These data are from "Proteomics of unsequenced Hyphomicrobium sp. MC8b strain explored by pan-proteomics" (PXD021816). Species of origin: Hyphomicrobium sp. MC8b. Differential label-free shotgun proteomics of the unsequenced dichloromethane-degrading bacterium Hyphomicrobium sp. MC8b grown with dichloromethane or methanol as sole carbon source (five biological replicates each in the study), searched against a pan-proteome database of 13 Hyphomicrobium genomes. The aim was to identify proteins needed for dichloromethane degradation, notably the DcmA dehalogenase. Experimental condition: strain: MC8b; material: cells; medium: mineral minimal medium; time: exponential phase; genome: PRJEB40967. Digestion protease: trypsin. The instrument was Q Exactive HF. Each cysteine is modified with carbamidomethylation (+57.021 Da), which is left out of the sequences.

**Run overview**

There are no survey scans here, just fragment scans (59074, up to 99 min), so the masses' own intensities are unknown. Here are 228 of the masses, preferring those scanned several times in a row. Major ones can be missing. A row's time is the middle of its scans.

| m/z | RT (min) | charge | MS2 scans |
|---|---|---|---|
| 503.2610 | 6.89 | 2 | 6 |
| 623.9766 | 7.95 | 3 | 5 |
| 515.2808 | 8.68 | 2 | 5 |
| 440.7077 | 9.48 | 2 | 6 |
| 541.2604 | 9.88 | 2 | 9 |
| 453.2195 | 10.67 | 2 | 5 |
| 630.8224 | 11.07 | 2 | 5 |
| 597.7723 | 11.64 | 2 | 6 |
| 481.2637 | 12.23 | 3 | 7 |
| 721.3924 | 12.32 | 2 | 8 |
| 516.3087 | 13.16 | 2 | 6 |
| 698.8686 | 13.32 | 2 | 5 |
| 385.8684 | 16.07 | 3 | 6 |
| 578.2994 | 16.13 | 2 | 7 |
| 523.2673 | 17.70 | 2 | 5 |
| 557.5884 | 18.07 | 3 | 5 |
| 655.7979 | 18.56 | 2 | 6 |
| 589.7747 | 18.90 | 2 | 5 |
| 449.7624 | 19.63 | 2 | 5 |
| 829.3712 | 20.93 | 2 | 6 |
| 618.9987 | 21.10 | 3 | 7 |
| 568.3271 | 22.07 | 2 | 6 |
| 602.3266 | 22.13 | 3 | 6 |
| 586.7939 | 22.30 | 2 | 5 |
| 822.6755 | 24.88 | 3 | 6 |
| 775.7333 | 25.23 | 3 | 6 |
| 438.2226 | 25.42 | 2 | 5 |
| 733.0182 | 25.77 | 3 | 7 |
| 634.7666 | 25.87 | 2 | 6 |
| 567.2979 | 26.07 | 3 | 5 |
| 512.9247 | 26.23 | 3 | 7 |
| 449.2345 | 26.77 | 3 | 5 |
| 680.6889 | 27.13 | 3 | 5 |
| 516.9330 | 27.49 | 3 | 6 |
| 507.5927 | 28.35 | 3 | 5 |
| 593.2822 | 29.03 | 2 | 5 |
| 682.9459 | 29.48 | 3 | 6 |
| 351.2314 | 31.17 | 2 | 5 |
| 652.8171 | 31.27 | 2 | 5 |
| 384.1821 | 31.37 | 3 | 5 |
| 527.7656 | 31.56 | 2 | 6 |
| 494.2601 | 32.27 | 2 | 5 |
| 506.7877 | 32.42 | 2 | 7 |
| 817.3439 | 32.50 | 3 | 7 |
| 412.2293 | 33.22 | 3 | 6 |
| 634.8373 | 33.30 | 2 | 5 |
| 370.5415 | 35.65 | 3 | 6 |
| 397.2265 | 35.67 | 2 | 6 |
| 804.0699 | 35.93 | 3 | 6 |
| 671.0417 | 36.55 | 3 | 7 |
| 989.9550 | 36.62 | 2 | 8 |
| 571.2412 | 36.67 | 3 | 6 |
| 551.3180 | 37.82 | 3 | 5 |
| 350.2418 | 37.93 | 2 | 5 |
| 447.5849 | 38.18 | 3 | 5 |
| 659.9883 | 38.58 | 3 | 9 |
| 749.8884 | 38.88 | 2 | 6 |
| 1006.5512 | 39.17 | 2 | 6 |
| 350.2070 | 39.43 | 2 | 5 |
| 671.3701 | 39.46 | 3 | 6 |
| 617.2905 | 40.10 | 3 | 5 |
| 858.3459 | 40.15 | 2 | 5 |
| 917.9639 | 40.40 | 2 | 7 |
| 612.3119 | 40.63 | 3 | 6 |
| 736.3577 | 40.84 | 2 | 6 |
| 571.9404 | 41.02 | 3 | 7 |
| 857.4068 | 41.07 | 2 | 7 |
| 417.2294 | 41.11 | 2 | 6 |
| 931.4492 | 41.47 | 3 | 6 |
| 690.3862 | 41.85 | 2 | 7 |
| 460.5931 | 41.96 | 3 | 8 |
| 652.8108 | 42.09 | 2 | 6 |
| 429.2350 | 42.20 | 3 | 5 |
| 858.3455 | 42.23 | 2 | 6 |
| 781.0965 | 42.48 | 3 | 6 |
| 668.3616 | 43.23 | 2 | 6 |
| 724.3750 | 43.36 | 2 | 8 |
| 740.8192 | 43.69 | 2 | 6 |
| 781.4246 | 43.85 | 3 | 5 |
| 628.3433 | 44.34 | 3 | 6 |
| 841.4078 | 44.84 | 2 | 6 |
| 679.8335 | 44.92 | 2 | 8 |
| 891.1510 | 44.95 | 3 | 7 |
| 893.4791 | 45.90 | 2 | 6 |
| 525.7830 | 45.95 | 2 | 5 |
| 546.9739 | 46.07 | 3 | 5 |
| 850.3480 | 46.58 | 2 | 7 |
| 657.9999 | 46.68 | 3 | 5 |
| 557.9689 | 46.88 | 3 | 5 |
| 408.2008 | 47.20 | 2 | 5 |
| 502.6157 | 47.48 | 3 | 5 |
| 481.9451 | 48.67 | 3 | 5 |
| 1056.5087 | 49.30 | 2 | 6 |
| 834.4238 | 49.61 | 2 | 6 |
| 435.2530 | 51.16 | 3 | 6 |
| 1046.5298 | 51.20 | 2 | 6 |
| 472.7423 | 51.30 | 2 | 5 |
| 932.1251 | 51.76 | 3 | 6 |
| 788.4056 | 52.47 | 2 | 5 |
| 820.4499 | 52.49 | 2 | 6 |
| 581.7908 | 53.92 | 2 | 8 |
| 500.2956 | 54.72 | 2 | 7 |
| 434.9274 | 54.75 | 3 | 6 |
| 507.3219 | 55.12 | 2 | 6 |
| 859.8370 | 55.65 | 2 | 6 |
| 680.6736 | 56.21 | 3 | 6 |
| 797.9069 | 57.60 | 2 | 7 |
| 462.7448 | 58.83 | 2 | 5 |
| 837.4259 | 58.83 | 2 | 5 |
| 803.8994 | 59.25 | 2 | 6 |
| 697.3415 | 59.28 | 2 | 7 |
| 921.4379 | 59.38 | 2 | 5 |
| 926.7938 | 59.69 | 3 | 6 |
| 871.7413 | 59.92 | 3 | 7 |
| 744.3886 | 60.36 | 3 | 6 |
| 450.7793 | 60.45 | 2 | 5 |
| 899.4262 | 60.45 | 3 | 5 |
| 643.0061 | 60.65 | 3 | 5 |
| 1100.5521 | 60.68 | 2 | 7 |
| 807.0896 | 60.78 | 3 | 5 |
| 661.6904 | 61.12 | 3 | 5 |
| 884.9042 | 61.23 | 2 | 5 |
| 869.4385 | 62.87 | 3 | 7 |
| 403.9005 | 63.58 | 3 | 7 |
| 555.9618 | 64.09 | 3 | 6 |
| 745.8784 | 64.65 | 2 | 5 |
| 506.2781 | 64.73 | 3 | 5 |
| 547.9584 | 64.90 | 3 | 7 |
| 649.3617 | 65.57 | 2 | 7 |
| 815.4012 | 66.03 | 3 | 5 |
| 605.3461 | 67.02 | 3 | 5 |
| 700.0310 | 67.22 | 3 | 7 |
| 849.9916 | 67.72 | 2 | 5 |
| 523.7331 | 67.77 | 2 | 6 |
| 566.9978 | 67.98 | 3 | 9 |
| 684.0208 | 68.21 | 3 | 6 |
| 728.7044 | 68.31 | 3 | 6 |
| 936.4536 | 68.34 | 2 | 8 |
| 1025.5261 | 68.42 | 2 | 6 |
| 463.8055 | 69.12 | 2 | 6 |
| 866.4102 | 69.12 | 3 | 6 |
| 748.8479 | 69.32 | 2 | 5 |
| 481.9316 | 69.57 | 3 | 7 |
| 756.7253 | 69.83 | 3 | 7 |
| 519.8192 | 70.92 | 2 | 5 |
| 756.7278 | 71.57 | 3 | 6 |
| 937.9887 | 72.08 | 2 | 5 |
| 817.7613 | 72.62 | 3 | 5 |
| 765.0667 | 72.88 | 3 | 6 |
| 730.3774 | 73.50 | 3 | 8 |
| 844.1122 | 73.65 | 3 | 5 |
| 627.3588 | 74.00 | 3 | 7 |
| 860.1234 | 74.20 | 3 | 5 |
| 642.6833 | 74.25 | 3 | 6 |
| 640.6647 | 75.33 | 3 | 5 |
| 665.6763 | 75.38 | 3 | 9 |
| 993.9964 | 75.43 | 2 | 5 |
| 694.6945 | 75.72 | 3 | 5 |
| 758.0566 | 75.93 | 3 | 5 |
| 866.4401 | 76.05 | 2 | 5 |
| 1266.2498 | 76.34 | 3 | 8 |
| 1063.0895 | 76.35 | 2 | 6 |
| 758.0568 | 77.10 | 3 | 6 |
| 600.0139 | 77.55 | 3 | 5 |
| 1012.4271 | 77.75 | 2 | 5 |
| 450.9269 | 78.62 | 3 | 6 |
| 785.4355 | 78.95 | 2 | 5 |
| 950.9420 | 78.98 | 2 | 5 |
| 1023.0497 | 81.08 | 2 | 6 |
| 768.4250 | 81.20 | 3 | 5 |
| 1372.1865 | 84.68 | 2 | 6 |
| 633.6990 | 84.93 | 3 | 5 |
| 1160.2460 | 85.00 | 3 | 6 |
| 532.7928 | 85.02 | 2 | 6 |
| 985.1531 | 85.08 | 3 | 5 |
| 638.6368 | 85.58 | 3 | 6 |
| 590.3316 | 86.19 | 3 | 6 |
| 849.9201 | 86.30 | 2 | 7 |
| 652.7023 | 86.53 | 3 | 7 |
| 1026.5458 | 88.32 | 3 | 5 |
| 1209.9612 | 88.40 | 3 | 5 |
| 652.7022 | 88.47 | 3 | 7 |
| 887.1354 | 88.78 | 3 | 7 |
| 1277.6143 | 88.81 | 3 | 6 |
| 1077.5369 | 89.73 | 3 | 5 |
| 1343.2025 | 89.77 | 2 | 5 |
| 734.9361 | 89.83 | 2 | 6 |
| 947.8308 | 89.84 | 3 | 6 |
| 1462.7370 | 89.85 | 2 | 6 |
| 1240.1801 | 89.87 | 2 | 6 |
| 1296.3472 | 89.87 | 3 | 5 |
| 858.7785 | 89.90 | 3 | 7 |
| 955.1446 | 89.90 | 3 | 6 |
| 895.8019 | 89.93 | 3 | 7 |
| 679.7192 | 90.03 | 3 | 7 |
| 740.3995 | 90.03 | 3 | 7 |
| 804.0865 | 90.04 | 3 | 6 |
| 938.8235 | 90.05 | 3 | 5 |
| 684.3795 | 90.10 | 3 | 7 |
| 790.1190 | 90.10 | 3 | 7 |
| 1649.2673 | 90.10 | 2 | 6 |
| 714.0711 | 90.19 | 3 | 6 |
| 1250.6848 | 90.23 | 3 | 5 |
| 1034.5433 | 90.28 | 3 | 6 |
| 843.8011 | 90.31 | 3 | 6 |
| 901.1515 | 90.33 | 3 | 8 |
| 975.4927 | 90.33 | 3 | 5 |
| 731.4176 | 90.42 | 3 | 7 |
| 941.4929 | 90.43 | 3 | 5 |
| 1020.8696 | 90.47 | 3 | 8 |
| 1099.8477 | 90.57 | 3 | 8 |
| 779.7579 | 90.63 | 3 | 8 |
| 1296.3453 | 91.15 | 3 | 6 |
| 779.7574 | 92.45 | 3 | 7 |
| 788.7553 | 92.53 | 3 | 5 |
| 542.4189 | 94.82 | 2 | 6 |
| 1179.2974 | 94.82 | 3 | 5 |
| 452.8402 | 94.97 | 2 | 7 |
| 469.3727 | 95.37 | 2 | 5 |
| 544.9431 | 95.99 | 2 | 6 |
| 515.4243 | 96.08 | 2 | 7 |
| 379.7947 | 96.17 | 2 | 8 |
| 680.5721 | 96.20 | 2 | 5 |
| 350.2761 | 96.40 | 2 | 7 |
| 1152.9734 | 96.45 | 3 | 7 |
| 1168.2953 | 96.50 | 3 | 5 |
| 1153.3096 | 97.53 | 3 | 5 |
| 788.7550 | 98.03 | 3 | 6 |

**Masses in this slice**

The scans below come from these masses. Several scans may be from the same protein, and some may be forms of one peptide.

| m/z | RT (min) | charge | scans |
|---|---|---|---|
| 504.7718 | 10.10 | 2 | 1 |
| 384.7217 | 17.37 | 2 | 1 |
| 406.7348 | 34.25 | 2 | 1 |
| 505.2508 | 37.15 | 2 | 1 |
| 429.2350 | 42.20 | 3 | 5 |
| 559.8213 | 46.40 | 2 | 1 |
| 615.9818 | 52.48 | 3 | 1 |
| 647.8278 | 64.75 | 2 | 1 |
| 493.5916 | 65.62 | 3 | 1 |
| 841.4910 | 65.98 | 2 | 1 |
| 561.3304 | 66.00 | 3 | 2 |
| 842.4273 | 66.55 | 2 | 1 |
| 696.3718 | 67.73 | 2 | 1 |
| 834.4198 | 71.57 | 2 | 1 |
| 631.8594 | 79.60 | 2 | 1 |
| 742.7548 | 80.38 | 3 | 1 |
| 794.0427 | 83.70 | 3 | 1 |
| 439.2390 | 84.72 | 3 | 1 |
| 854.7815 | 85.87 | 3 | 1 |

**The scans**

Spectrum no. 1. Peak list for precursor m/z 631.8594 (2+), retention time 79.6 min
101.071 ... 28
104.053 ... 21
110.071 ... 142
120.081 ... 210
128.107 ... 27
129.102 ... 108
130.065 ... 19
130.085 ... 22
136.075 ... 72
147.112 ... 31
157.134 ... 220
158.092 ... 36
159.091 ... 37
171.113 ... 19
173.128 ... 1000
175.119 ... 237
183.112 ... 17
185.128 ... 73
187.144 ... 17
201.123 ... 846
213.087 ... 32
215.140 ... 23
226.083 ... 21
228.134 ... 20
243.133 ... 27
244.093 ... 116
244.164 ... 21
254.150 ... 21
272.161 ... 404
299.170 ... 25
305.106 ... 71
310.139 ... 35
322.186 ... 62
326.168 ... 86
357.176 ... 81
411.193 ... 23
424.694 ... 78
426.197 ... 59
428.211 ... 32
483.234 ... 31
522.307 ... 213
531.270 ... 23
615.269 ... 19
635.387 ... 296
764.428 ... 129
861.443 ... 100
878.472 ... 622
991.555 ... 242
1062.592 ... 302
Leading candidate: SLAINEISLFR - firm
Source protein: NAD kinase (nadK, A0A1I7NBD4, Hyphomicrobium facile)
Assigned peaks:
120.081: imm(F)
157.134: internal LA-CO
158.092: y1-NH3
173.128: a2
175.119: y1
183.112: b2-H2O
185.128: internal LA
201.123: b2
215.140: internal EI-CO
226.083: internal NE-H2O
228.134: internal IN
243.133: internal EI
244.093: internal NE
244.164: a3
254.150: b3-H2O
272.161: b3
299.170: internal AIN
322.186: y2
357.176: internal INE
428.211: internal AINE
522.307: y4
635.387: y5
764.428: y6
861.443: y7-NH3
878.472: y7
991.555: y8
1062.592: y9

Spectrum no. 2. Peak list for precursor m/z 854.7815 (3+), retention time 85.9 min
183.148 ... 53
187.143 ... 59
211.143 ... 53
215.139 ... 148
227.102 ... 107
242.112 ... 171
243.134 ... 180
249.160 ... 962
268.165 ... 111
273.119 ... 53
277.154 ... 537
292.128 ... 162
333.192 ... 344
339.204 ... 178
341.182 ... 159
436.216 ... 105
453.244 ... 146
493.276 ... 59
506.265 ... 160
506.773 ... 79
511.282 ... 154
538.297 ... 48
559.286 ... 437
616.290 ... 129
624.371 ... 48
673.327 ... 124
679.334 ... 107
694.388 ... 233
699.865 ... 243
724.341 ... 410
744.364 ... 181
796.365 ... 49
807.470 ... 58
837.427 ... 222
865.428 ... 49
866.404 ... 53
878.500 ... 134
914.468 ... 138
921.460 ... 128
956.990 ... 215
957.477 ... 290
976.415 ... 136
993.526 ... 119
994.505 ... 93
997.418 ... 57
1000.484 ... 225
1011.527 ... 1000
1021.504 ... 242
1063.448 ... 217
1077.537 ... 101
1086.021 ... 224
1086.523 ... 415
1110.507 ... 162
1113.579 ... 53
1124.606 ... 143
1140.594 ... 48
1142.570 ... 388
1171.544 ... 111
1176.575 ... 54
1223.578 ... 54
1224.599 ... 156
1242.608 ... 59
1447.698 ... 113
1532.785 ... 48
Leading candidate: no reliable match

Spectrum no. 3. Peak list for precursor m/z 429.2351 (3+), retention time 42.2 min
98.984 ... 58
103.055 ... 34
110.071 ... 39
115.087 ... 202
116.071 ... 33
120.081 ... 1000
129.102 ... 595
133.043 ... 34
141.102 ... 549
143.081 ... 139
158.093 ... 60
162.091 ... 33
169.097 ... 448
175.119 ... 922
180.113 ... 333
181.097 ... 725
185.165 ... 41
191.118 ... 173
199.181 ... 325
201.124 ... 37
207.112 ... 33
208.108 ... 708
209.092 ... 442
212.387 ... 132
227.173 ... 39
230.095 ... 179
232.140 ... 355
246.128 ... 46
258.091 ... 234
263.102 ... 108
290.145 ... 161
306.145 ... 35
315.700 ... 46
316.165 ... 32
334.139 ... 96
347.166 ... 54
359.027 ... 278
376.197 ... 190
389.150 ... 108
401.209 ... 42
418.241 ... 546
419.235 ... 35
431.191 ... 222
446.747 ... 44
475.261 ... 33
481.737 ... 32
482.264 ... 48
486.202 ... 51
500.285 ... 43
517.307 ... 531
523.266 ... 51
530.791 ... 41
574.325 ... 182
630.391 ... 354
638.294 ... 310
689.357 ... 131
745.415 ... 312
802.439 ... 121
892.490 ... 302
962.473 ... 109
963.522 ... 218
Leading candidate: IIPCLDVKDGR - firm
Source protein: Imidazole glycerol phosphate synthase subunit HisF (hisF, A0A1I7NT84, Hyphomicrobium facile)
Assigned peaks:
133.043: imm(C(cam))
158.093: y1-NH3
175.119: y1
199.181: a2
227.173: b2
232.140: y2
347.166: y3
475.261: y4
481.737: y8^2+
574.325: y5
689.357: y6
802.439: y7
962.473: y8

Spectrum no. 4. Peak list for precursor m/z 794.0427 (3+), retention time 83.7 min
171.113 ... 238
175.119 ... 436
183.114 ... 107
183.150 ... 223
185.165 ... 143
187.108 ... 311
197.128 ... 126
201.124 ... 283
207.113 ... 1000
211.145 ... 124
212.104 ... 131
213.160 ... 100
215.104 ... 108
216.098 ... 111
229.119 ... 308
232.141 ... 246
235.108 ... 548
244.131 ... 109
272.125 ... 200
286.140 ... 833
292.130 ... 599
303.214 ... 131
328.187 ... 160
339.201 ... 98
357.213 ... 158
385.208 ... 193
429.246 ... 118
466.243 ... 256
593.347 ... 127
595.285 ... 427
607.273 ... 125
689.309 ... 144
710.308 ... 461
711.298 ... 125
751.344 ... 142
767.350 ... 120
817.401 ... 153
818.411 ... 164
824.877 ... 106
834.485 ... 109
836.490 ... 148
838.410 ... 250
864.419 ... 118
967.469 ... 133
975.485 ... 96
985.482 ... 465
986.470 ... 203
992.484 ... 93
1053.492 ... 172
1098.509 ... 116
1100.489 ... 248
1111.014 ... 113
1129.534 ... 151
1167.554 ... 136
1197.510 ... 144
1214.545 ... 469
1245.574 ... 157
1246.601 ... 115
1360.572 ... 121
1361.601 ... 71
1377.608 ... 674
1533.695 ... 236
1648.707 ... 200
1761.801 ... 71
Leading candidate: no reliable match

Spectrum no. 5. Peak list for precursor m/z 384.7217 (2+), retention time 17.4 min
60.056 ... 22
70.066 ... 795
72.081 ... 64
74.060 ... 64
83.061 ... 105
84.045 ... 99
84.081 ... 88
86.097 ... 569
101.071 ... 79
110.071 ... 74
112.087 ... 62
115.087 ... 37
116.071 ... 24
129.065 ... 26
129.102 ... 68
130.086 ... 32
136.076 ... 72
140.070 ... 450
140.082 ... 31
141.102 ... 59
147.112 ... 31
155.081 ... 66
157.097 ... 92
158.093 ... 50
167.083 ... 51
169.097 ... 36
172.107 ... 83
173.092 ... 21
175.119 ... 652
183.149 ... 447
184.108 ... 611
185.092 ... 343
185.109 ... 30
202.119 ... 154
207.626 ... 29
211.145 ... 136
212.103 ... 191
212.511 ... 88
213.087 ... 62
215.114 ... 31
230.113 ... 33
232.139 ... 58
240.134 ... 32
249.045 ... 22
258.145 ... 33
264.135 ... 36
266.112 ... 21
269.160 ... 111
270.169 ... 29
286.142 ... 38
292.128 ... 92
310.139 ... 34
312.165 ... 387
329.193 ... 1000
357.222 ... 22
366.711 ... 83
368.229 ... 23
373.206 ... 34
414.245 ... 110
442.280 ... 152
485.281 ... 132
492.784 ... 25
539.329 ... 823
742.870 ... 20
Leading candidate: QTPLPGR - firm
Source protein: Outer membrane protein assembly factor BamB, contains PQQ-like beta-propeller repeat (SAMN04488557_2411, A0A1I7NJJ8, Hyphomicrobium facile)
Assigned peaks:
70.066: imm(P)
74.060: imm(T)
84.045: imm(Q-NH3)
86.097: imm(L/I)
101.071: a1
112.087: imm(R-NH3)
155.081: internal PG
158.093: y1-NH3
175.119: y1
183.149: internal PL-CO
202.119: a2
211.145: internal PL
212.103: b2-H2O
213.087: b2-NH3
215.114: y2-NH3
230.113: b2
232.139: y2
270.169: y5^2+
310.139: b3-NH3
312.165: y3-NH3
329.193: y3
442.280: y4
539.329: y5

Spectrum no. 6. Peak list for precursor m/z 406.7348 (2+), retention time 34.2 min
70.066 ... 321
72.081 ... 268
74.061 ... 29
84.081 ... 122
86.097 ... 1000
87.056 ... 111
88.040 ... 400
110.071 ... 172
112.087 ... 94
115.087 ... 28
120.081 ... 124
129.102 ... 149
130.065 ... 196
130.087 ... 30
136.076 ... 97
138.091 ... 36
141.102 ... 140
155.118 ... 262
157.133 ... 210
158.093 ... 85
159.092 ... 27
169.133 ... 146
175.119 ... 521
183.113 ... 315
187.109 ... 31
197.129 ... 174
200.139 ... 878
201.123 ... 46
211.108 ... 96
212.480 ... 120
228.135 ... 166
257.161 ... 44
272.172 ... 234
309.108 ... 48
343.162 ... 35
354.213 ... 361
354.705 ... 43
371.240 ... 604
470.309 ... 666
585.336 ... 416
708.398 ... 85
Leading candidate: NLDVPVR - good
Source protein: Outer membrane protein assembly factor BamB, contains PQQ-like beta-propeller repeat (SAMN04488557_2411, A0A1I7NJJ8, Hyphomicrobium facile)
Assigned peaks:
70.066: imm(P)
72.081: imm(V)
86.097: imm(L/I)
87.056: a1
88.040: imm(D)
112.087: imm(R-NH3)
158.093: y1-NH3
169.133: internal VP-CO
175.119: y1
197.129: internal VP
200.139: a2
211.108: b2-NH3
228.135: b2
257.161: y2-NH3
343.162: b3
354.213: y3-NH3
371.240: y3
470.309: y4
585.336: y5

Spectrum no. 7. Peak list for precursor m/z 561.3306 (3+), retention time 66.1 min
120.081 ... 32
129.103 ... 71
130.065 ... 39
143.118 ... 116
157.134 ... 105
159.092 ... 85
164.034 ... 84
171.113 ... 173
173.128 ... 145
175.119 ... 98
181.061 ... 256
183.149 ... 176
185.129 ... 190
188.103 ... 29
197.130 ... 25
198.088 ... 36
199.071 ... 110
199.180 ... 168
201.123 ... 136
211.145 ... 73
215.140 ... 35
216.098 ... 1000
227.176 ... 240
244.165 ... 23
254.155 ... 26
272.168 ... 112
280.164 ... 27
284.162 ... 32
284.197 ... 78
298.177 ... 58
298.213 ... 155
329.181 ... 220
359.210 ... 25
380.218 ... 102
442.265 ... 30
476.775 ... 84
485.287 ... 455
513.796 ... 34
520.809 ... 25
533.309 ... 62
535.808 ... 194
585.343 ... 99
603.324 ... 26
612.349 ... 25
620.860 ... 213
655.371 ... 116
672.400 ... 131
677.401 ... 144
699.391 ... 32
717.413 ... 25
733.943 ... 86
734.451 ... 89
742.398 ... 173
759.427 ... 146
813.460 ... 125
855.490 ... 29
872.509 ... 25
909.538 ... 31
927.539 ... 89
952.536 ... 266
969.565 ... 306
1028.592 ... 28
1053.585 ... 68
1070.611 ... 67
Leading candidate: SQLLAVTPISPFRPR - firm
Source protein: NAD kinase (nadK, A0A1I7NBD4, Hyphomicrobium facile)
Assigned peaks:
120.081: imm(F)
143.118: internal AV-CO
157.134: internal LA-CO
171.113: internal AV
173.128: internal VT-CO
175.119: y1
183.149: internal PI-CO
185.129: internal LA
188.103: a2
198.088: b2-H2O
199.071: b2-NH3
199.180: internal LL-CO
201.123: internal VT
211.145: internal PI
216.098: b2
227.176: internal LL
272.168: y2
280.164: internal VTP-H2O
284.197: internal LAV
298.177: internal VTP
298.213: internal LLA
329.181: b3
380.218: y6^2+
442.265: b4
476.775: y8-NH3^2+
485.287: y8^2+
535.808: y9^2+
585.343: y10^2+
612.349: y11-NH3^2+
620.860: y11^2+
655.371: y5-NH3
672.400: y5
677.401: y12^2+
733.943: y13^2+
734.451: y13^2+ M+1
742.398: y6-NH3
759.427: y6
855.490: y7-NH3
872.509: y7
952.536: y8-NH3
969.565: y8
1053.585: y9-NH3
1070.611: y9

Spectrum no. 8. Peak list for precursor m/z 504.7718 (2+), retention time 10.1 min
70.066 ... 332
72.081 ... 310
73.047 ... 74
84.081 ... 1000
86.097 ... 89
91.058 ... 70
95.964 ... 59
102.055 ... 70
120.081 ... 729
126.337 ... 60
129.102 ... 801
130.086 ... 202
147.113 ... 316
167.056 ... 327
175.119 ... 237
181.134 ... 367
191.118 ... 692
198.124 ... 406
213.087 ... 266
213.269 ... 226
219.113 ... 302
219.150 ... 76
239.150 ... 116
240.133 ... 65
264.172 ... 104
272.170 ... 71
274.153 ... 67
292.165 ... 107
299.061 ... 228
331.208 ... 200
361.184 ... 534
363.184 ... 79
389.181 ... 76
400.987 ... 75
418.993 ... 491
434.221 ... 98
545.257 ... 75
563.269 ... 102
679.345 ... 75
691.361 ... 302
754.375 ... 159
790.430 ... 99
Leading candidate: AFVKEASEK - good
Source protein: Imidazole glycerol phosphate synthase subunit HisF (hisF, A0A1I7NT84, Hyphomicrobium facile)
Assigned peaks:
72.081: imm(V)
84.081: imm(K-NH3)
102.055: imm(E)
120.081: imm(F)
129.102: y1-H2O
130.086: y1-NH3
147.113: y1
191.118: a2
219.113: b2
363.184: y3
434.221: y4
545.257: y5-H2O
563.269: y5
691.361: y6
790.430: y7

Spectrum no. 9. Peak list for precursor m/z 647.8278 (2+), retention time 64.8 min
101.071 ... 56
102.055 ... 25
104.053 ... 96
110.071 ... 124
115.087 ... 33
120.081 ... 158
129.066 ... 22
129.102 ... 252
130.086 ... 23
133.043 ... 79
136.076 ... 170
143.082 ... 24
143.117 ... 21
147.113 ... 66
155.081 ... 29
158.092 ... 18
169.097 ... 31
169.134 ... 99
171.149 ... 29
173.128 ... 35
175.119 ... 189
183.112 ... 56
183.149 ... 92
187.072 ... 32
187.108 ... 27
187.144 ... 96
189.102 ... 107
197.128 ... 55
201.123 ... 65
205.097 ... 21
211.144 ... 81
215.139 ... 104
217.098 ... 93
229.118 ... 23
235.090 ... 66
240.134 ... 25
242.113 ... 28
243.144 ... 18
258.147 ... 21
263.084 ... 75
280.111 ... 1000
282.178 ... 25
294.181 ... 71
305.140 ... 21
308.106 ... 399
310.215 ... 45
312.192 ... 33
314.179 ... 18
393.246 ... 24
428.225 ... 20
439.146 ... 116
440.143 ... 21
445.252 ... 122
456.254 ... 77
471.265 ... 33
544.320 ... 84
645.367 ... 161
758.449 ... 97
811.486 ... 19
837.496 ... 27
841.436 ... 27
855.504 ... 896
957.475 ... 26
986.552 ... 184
Leading candidate: CFMPLTVGGGVR via the M+1 peak - firm
Source protein: Imidazole glycerol phosphate synthase subunit HisF (hisF, A0A1I7NT84, Hyphomicrobium facile)
Assigned peaks:
104.053: imm(M)
120.081: imm(F)
133.043: a1
158.092: y1-NH3
173.128: internal TV-CO
175.119: y1
183.112: internal TV-H2O
183.149: internal PL-CO
187.144: internal LT-CO
197.128: internal LT-H2O
201.123: internal TV
211.144: internal PL
215.139: internal LT
240.134: internal TVG-H2O
258.147: internal TVG
280.111: a2
294.181: internal PLT-H2O
308.106: b2
312.192: internal PLT
314.179: y3-NH3
428.225: y5-NH3
439.146: b3
445.252: y5
544.320: y6
645.367: y7
758.449: y8
837.496: y9-H2O
855.504: y9
986.552: y10

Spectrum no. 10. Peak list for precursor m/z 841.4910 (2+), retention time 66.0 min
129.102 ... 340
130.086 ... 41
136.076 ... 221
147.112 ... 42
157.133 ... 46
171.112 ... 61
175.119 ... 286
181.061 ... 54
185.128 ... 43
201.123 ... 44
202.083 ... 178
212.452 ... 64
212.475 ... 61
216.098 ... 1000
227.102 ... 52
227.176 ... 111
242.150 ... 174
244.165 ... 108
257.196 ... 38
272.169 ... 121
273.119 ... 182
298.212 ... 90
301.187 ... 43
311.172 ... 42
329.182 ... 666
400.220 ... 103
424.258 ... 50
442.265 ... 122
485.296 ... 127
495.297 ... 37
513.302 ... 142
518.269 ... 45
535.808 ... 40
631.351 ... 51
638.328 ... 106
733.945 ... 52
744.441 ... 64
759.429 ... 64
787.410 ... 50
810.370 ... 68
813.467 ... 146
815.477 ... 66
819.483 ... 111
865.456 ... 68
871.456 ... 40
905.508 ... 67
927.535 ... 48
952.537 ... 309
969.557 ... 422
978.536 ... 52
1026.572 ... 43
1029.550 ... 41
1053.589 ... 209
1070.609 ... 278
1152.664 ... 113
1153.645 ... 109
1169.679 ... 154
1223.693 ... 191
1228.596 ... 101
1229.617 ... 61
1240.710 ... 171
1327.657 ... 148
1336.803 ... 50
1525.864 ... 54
Same neutral mass as scan 7, in a different charge state and at about the same time. Shared peaks include that scan's b4, y1, y2, y6, y8, y9, y9^2+ and y13^2+.
Leading candidate: SQLLAVTPISPFRPR - firm
Source protein: NAD kinase (nadK, A0A1I7NBD4, Hyphomicrobium facile)
Assigned peaks:
157.133: internal LA-CO
171.112: internal AV
175.119: y1
185.128: internal LA
201.123: internal VT
216.098: b2
227.176: internal LL
242.150: internal QL
272.169: y2
298.212: internal LLA
301.187: a3
311.172: b3-H2O
329.182: b3
424.258: b4-H2O
442.265: b4
495.297: b5-H2O
513.302: b5
535.808: y9^2+
733.945: y13^2+
759.429: y6
952.537: y8-NH3
969.557: y8
1053.589: y9-NH3
1070.609: y9
1169.679: y10
1223.693: y11-NH3
1240.710: y11

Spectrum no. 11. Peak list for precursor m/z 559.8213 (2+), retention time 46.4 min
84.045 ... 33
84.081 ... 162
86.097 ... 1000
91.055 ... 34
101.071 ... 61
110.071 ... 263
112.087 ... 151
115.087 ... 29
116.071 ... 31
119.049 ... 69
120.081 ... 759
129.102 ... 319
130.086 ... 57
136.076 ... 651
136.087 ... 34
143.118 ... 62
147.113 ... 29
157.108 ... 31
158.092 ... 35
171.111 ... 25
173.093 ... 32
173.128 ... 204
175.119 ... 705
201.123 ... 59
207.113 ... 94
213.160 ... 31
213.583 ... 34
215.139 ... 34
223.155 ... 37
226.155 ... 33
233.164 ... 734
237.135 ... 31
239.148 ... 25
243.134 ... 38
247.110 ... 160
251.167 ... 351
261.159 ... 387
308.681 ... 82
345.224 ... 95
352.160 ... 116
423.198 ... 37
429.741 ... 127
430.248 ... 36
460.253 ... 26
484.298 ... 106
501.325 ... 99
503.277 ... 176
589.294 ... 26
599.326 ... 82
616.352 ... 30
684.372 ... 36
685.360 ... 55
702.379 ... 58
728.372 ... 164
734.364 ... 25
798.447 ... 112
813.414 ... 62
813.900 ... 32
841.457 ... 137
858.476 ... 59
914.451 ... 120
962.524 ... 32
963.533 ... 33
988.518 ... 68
Leading candidate: LFLEDAVRR - good
Source protein: Bifunctional enzyme IspD/IspF (ispDF, A0A1I7NWF1, Hyphomicrobium facile)
Assigned peaks:
84.045: imm(E-H2O)
86.097: imm(L/I)
112.087: imm(R-NH3)
120.081: imm(F)
143.118: internal AV-CO
157.108: y1-H2O
158.092: y1-NH3
171.111: internal AV
175.119: y1
215.139: internal LE-CO
233.164: a2
243.134: internal LE
251.167: y4^2+
261.159: b2
308.681: y5^2+
429.741: y7^2+
484.298: y4-NH3
501.325: y4
503.277: b4
599.326: y5-NH3
616.352: y5
728.372: y6-NH3
841.457: y7-NH3
858.476: y7
988.518: y8-NH3

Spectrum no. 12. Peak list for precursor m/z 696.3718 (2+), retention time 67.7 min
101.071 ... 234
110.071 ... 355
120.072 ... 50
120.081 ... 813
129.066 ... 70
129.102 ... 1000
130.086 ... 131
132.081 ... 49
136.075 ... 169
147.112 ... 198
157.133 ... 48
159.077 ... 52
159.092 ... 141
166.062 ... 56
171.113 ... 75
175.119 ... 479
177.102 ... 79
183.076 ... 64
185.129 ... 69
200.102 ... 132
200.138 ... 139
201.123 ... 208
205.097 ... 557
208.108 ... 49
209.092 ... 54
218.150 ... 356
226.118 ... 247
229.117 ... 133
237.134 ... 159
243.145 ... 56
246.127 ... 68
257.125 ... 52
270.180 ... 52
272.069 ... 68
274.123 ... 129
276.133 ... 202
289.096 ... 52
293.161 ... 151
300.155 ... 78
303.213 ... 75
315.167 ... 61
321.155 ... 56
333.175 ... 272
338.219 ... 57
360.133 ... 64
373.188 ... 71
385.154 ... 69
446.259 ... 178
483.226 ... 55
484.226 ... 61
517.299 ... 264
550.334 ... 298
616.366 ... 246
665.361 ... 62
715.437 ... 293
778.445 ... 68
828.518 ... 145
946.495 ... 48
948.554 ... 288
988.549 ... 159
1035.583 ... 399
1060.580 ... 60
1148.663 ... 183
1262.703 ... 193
Leading candidate: FGAQCIVVAIDAK - firm
Source protein: Imidazole glycerol phosphate synthase subunit HisF (hisF, A0A1I7NT84, Hyphomicrobium facile)
Assigned peaks:
101.071: imm(Q)
120.081: imm(F)
129.102: y1-H2O
130.086: y1-NH3
147.112: y1
177.102: a2
200.138: y2-H2O
201.123: y2-NH3
205.097: b2
218.150: y2
257.125: internal GAQ
270.180: internal VVA
276.133: b3
300.155: internal AID
315.167: y3-H2O
333.175: y3
360.133: internal AQC
373.188: internal CIV
446.259: y4
517.299: y5
616.366: y6
715.437: y7
828.518: y8
946.495: b9
988.549: y9

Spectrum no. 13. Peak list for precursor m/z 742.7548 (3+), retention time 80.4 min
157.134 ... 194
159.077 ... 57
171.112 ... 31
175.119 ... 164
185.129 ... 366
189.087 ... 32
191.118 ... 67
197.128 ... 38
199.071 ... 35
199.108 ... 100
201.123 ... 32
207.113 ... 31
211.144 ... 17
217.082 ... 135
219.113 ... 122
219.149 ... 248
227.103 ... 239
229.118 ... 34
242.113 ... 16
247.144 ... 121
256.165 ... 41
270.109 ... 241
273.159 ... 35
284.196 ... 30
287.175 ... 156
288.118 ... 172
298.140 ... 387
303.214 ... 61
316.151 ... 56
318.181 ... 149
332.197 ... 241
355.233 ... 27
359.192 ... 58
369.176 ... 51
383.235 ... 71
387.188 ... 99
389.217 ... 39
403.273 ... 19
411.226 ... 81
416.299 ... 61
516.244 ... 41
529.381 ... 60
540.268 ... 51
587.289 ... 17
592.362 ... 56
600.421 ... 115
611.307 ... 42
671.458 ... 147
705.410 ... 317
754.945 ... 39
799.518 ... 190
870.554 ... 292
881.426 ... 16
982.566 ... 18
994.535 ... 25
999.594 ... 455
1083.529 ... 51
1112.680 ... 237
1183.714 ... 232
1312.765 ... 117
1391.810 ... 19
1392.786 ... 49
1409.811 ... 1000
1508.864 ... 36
Leading candidate: IAFVASEVPEAIEAQAALIKR - firm
Source protein: NAD kinase (nadK, A0A1I7NBD4, Hyphomicrobium facile)
Assigned peaks:
157.134: a2
159.077: internal AS
171.112: internal VA
175.119: y1
185.129: b2
189.087: internal SE-CO
191.118: internal AF-CO
197.128: internal VP
199.071: internal SE-H2O
199.108: internal PE-CO
201.123: internal EV-CO
217.082: internal SE
219.113: internal AF
219.149: internal FV-CO
227.103: internal PE
229.118: internal EV
247.144: internal FV
256.165: internal AAL
270.109: internal ASE-H2O
288.118: internal ASE
298.140: internal PEA
303.214: y2
316.151: internal SEV
318.181: internal AFV
332.197: b3
387.188: internal VASE
389.217: internal AFVA
411.226: internal PEAI
416.299: y3
529.381: y4
540.268: internal PEAIE
592.362: y11^2+
600.421: y5
611.307: internal PEAIEA
671.458: y6
705.410: y13^2+
754.945: y14^2+
799.518: y7
870.554: y8
982.566: y9-NH3
999.594: y9
1112.680: y10
1183.714: y11
1312.765: y12
1391.810: y13-H2O
1392.786: y13-NH3
1409.811: y13

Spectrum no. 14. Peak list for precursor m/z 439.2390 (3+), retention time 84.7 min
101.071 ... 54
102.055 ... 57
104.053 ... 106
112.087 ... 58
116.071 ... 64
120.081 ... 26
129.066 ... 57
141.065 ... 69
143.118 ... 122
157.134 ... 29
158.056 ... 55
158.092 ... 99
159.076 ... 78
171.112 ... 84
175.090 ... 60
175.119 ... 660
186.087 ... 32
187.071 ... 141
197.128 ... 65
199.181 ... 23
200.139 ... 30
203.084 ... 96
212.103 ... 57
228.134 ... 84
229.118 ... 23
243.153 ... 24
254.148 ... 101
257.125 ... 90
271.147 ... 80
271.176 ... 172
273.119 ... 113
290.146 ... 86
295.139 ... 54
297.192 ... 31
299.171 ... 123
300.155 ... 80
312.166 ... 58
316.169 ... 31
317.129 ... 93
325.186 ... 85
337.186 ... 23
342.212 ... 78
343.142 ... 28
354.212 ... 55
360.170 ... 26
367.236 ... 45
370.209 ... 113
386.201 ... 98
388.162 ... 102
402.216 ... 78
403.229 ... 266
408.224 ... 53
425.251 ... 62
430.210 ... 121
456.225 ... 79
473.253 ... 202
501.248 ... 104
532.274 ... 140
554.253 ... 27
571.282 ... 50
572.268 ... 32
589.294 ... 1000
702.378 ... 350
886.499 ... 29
Leading candidate: AGGIMAILGELDR - firm
Assigned peaks:
101.071: a2
102.055: imm(E)
104.053: imm(M)
112.087: imm(R-NH3)
129.066: b2
143.118: internal GI-CO
158.092: a3
159.076: internal GE-CO
171.112: internal GI
175.090: internal MA-CO
175.119: y1
186.087: b3
187.071: internal GE
203.084: internal MA
228.134: internal GGI
229.118: internal LD
271.176: a4
273.119: y2-NH3
290.146: y2
299.171: b4
300.155: internal LGE
316.169: internal IMA
386.201: y3-NH3
402.216: a5
403.229: y3
430.210: b5
473.253: a6
501.248: b6
532.274: y4
571.282: y5-H2O
572.268: y5-NH3
589.294: y5
702.378: y6
886.499: y8

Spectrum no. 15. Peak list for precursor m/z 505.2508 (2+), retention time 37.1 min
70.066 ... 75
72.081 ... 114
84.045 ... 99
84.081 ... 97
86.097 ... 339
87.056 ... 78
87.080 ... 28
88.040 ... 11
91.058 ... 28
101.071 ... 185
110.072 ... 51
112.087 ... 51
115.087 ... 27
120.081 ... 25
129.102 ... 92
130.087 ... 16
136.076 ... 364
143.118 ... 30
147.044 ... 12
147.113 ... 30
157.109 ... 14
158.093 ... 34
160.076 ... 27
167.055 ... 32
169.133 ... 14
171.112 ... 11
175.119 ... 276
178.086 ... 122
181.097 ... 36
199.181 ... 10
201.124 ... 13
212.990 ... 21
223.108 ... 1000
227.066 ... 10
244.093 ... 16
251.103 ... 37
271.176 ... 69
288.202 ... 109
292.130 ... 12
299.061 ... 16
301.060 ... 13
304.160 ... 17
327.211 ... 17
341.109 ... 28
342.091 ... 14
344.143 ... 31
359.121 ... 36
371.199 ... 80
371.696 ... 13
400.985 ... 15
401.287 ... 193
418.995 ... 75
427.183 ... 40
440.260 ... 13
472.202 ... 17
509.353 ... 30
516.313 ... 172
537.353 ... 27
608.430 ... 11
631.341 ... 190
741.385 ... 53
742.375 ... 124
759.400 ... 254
Leading candidate: SYQDDIIR - firm
Source protein: DUF2865 domain-containing protein (SAMN04488557_4135, A0A1I7NWR9, Hyphomicrobium facile)
Assigned peaks:
84.045: imm(Q-NH3)
86.097: imm(L/I)
88.040: imm(D)
101.071: imm(Q)
112.087: imm(R-NH3)
136.076: imm(Y)
157.109: y1-H2O
158.093: y1-NH3
175.119: y1
223.108: a2
244.093: internal QD
251.103: b2
271.176: y2-NH3
288.202: y2
292.130: internal YQ
344.143: internal DDI
359.121: internal QDD
371.199: y6-H2O^2+
401.287: y3
472.202: internal QDDI
516.313: y4
631.341: y5
741.385: y6-H2O
742.375: y6-NH3
759.400: y6

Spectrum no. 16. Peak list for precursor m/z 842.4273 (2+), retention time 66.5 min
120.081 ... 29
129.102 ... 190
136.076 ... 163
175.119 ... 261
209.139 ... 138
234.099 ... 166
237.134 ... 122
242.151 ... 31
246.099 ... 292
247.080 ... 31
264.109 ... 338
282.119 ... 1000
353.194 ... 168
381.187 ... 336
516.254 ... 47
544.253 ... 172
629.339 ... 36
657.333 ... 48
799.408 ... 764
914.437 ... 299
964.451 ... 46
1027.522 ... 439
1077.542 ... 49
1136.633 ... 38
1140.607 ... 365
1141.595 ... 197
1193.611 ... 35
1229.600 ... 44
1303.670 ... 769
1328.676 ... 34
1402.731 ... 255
Leading candidate: GSHVYLIDGSGYIFR - firm
Assigned peaks:
120.081: imm(F)
136.076: imm(Y)
175.119: y1
209.139: internal HV-CO
237.134: internal HV
264.109: b3-H2O
282.119: b3
353.194: a4
381.187: b4
516.254: a5
544.253: b5
629.339: a6
657.333: b6
799.408: y7
914.437: y8
1027.522: y9
1140.607: y10
1303.670: y11
1402.731: y12

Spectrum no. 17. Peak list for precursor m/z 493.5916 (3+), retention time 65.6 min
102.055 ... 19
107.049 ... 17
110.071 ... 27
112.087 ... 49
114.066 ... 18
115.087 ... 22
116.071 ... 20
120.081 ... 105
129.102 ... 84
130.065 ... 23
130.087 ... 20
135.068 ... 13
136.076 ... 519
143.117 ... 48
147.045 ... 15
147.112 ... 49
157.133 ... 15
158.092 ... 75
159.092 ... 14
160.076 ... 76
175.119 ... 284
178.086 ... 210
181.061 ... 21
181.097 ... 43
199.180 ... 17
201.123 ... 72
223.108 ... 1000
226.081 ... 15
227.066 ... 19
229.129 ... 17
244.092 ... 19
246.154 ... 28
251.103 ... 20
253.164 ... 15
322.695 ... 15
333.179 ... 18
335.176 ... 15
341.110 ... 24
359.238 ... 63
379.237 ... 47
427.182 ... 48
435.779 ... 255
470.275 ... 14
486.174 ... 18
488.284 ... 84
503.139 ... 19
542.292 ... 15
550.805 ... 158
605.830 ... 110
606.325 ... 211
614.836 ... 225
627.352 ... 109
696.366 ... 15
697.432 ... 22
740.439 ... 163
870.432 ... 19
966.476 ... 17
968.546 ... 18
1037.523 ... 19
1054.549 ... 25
Leading candidate: SYQDDIIRELAR - firm
Source protein: DUF2865 domain-containing protein (SAMN04488557_4135, A0A1I7NWR9, Hyphomicrobium facile)
Assigned peaks:
102.055: imm(E)
112.087: imm(R-NH3)
136.076: imm(Y)
158.092: y1-NH3
175.119: y1
223.108: a2
229.129: y2-NH3
244.092: internal QD
246.154: y2
251.103: b2
322.695: y5^2+
359.238: y3
379.237: y6^2+
435.779: y7^2+
470.275: y4-H2O
488.284: y4
542.292: y9-NH3^2+
550.805: y9^2+
605.830: y10-H2O^2+
606.325: y10-NH3^2+
614.836: y10^2+
627.352: y5-NH3
696.366: y11^2+
740.439: y6-NH3
968.546: y8-NH3

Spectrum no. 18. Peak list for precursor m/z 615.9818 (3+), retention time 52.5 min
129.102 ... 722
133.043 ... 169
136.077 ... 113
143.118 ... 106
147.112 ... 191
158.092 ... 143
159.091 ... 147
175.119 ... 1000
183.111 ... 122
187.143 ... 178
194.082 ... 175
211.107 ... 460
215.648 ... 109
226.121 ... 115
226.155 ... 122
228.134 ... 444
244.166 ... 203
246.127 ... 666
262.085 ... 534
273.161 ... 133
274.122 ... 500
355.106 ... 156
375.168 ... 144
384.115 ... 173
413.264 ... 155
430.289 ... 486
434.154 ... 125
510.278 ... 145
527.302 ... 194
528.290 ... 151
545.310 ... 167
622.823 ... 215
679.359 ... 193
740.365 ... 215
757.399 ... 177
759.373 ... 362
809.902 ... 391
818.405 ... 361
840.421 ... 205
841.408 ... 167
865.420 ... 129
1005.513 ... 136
Leading candidate: VQTCICLITPDDRVR - firm
Source protein: dTTP/UTP pyrophosphatase (SAMN04488557_0495, A0A1I7MVQ1, Hyphomicrobium facile)
Assigned peaks:
133.043: imm(C(cam))
158.092: y1-NH3
175.119: y1
211.107: b2-NH3
215.648: y3^2+
228.134: b2
246.127: internal CI-CO
262.085: internal TC
273.161: y4^2+
274.122: internal CI
375.168: internal TCI
413.264: y3-NH3
430.289: y3
434.154: internal CIC
527.302: y4-H2O
528.290: y4-NH3
545.310: y4
622.823: y10^2+
679.359: y11^2+
740.365: y6-NH3
757.399: y6
759.373: y12^2+
809.902: y13^2+
840.421: y7-H2O
841.408: y7-NH3
865.420: y14-NH3^2+

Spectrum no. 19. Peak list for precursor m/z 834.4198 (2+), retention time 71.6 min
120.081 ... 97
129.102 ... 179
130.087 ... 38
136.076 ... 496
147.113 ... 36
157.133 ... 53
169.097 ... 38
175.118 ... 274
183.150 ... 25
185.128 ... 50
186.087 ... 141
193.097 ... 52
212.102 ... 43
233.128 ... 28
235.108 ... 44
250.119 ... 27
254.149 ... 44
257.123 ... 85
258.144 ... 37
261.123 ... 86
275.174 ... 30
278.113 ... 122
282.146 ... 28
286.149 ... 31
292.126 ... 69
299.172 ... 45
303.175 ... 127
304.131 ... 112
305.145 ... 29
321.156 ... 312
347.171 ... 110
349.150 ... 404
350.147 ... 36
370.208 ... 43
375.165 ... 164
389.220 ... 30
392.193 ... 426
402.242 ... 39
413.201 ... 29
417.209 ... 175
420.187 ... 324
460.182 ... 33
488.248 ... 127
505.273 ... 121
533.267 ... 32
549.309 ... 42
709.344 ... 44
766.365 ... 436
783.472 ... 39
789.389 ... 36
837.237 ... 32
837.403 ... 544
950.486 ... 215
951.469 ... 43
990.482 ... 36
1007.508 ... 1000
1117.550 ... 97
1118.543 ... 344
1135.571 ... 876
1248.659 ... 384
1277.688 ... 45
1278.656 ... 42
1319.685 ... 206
Leading candidate: AGGYAIQGLAGCFVQR - firm
Source protein: dTTP/UTP pyrophosphatase (SAMN04488557_0495, A0A1I7MVQ1, Hyphomicrobium facile)
Assigned peaks:
120.081: imm(F)
136.076: imm(Y)
157.133: internal AI-CO
175.118: y1
185.128: internal AI
186.087: b3
235.108: internal YA
278.113: internal GGY
286.149: y2-NH3
292.126: internal GYA
299.172: internal IQG
303.175: y2
321.156: a4
349.150: b4
370.208: internal AIQG
392.193: a5
402.242: y3
420.187: b5
505.273: a6
533.267: b6
549.309: y4
709.344: y5
766.365: y6
837.403: y7
950.486: y8
990.482: y9-NH3
1007.508: y9
1118.543: y10-NH3
1135.571: y10
1248.659: y11
1319.685: y12

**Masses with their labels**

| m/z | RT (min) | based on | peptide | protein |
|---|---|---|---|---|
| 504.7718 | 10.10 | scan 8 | AFVKEASEK | hisF |
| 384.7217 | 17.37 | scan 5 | QTPLPGR | Outer membrane protein assembly factor BamB, contains PQQ-like beta-propeller repeat (A0A1I7NJJ8) |
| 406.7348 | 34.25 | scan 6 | NLDVPVR | Outer membrane protein assembly factor BamB, contains PQQ-like beta-propeller repeat (A0A1I7NJJ8) |
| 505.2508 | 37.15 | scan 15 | SYQDDIIR | DUF2865 domain-containing protein (A0A1I7NWR9) |
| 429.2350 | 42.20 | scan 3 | IIPCLDVKDGR | hisF |
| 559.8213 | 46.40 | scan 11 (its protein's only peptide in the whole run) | LFLEDAVRR | ispDF (rests on one peptide) |
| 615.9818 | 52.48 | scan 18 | VQTCICLITPDDRVR | dTTP/UTP pyrophosphatase (A0A1I7MVQ1) |
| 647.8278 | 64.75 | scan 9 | CFMPLTVGGGVR via the M+1 peak | hisF |
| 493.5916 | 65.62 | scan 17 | SYQDDIIRELAR | DUF2865 domain-containing protein (A0A1I7NWR9) |
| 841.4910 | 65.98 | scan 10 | SQLLAVTPISPFRPR | nadK |
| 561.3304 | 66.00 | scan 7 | SQLLAVTPISPFRPR | nadK |
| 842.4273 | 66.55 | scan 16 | GSHVYLIDGSGYIFR | - |
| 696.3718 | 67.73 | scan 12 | FGAQCIVVAIDAK | hisF |
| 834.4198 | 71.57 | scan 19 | AGGYAIQGLAGCFVQR | dTTP/UTP pyrophosphatase (A0A1I7MVQ1) |
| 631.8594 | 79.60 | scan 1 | SLAINEISLFR | nadK |
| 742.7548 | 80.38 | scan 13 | IAFVASEVPEAIEAQAALIKR | nadK |
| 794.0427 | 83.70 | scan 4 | unknown | - |
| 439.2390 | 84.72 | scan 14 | AGGIMAILGELDR | - |
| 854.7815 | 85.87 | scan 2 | unknown | - |

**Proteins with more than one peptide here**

- Scans 1, 7, 10 and 13: 3 peptides of NAD kinase (nadK, A0A1I7NBD4, Hyphomicrobium facile). These scans cover residues 11-31, 115-125 and 175-189 of its 260 residues.
- Scans 3, 8, 9 and 12: 4 peptides of Imidazole glycerol phosphate synthase subunit HisF (hisF, A0A1I7NT84, Hyphomicrobium facile). These scans cover residues 6-16, 73-84 and 111-132 of its 257 residues.
- Scans 5 and 6: 2 peptides of Outer membrane protein assembly factor BamB, contains PQQ-like beta-propeller repeat (SAMN04488557_2411, A0A1I7NJJ8, Hyphomicrobium facile). These scans cover residues 49-55 and 207-213 of its 450 residues.
- Scans 15 and 17: 2 peptides of DUF2865 domain-containing protein (SAMN04488557_4135, A0A1I7NWR9, Hyphomicrobium facile). These scans cover residues 220-231 of its 426 residues.
- Scans 18 and 19: 2 peptides of dTTP/UTP pyrophosphatase (SAMN04488557_0495, A0A1I7MVQ1, Hyphomicrobium facile). These scans cover residues 144-158 and 189-204 of its 244 residues.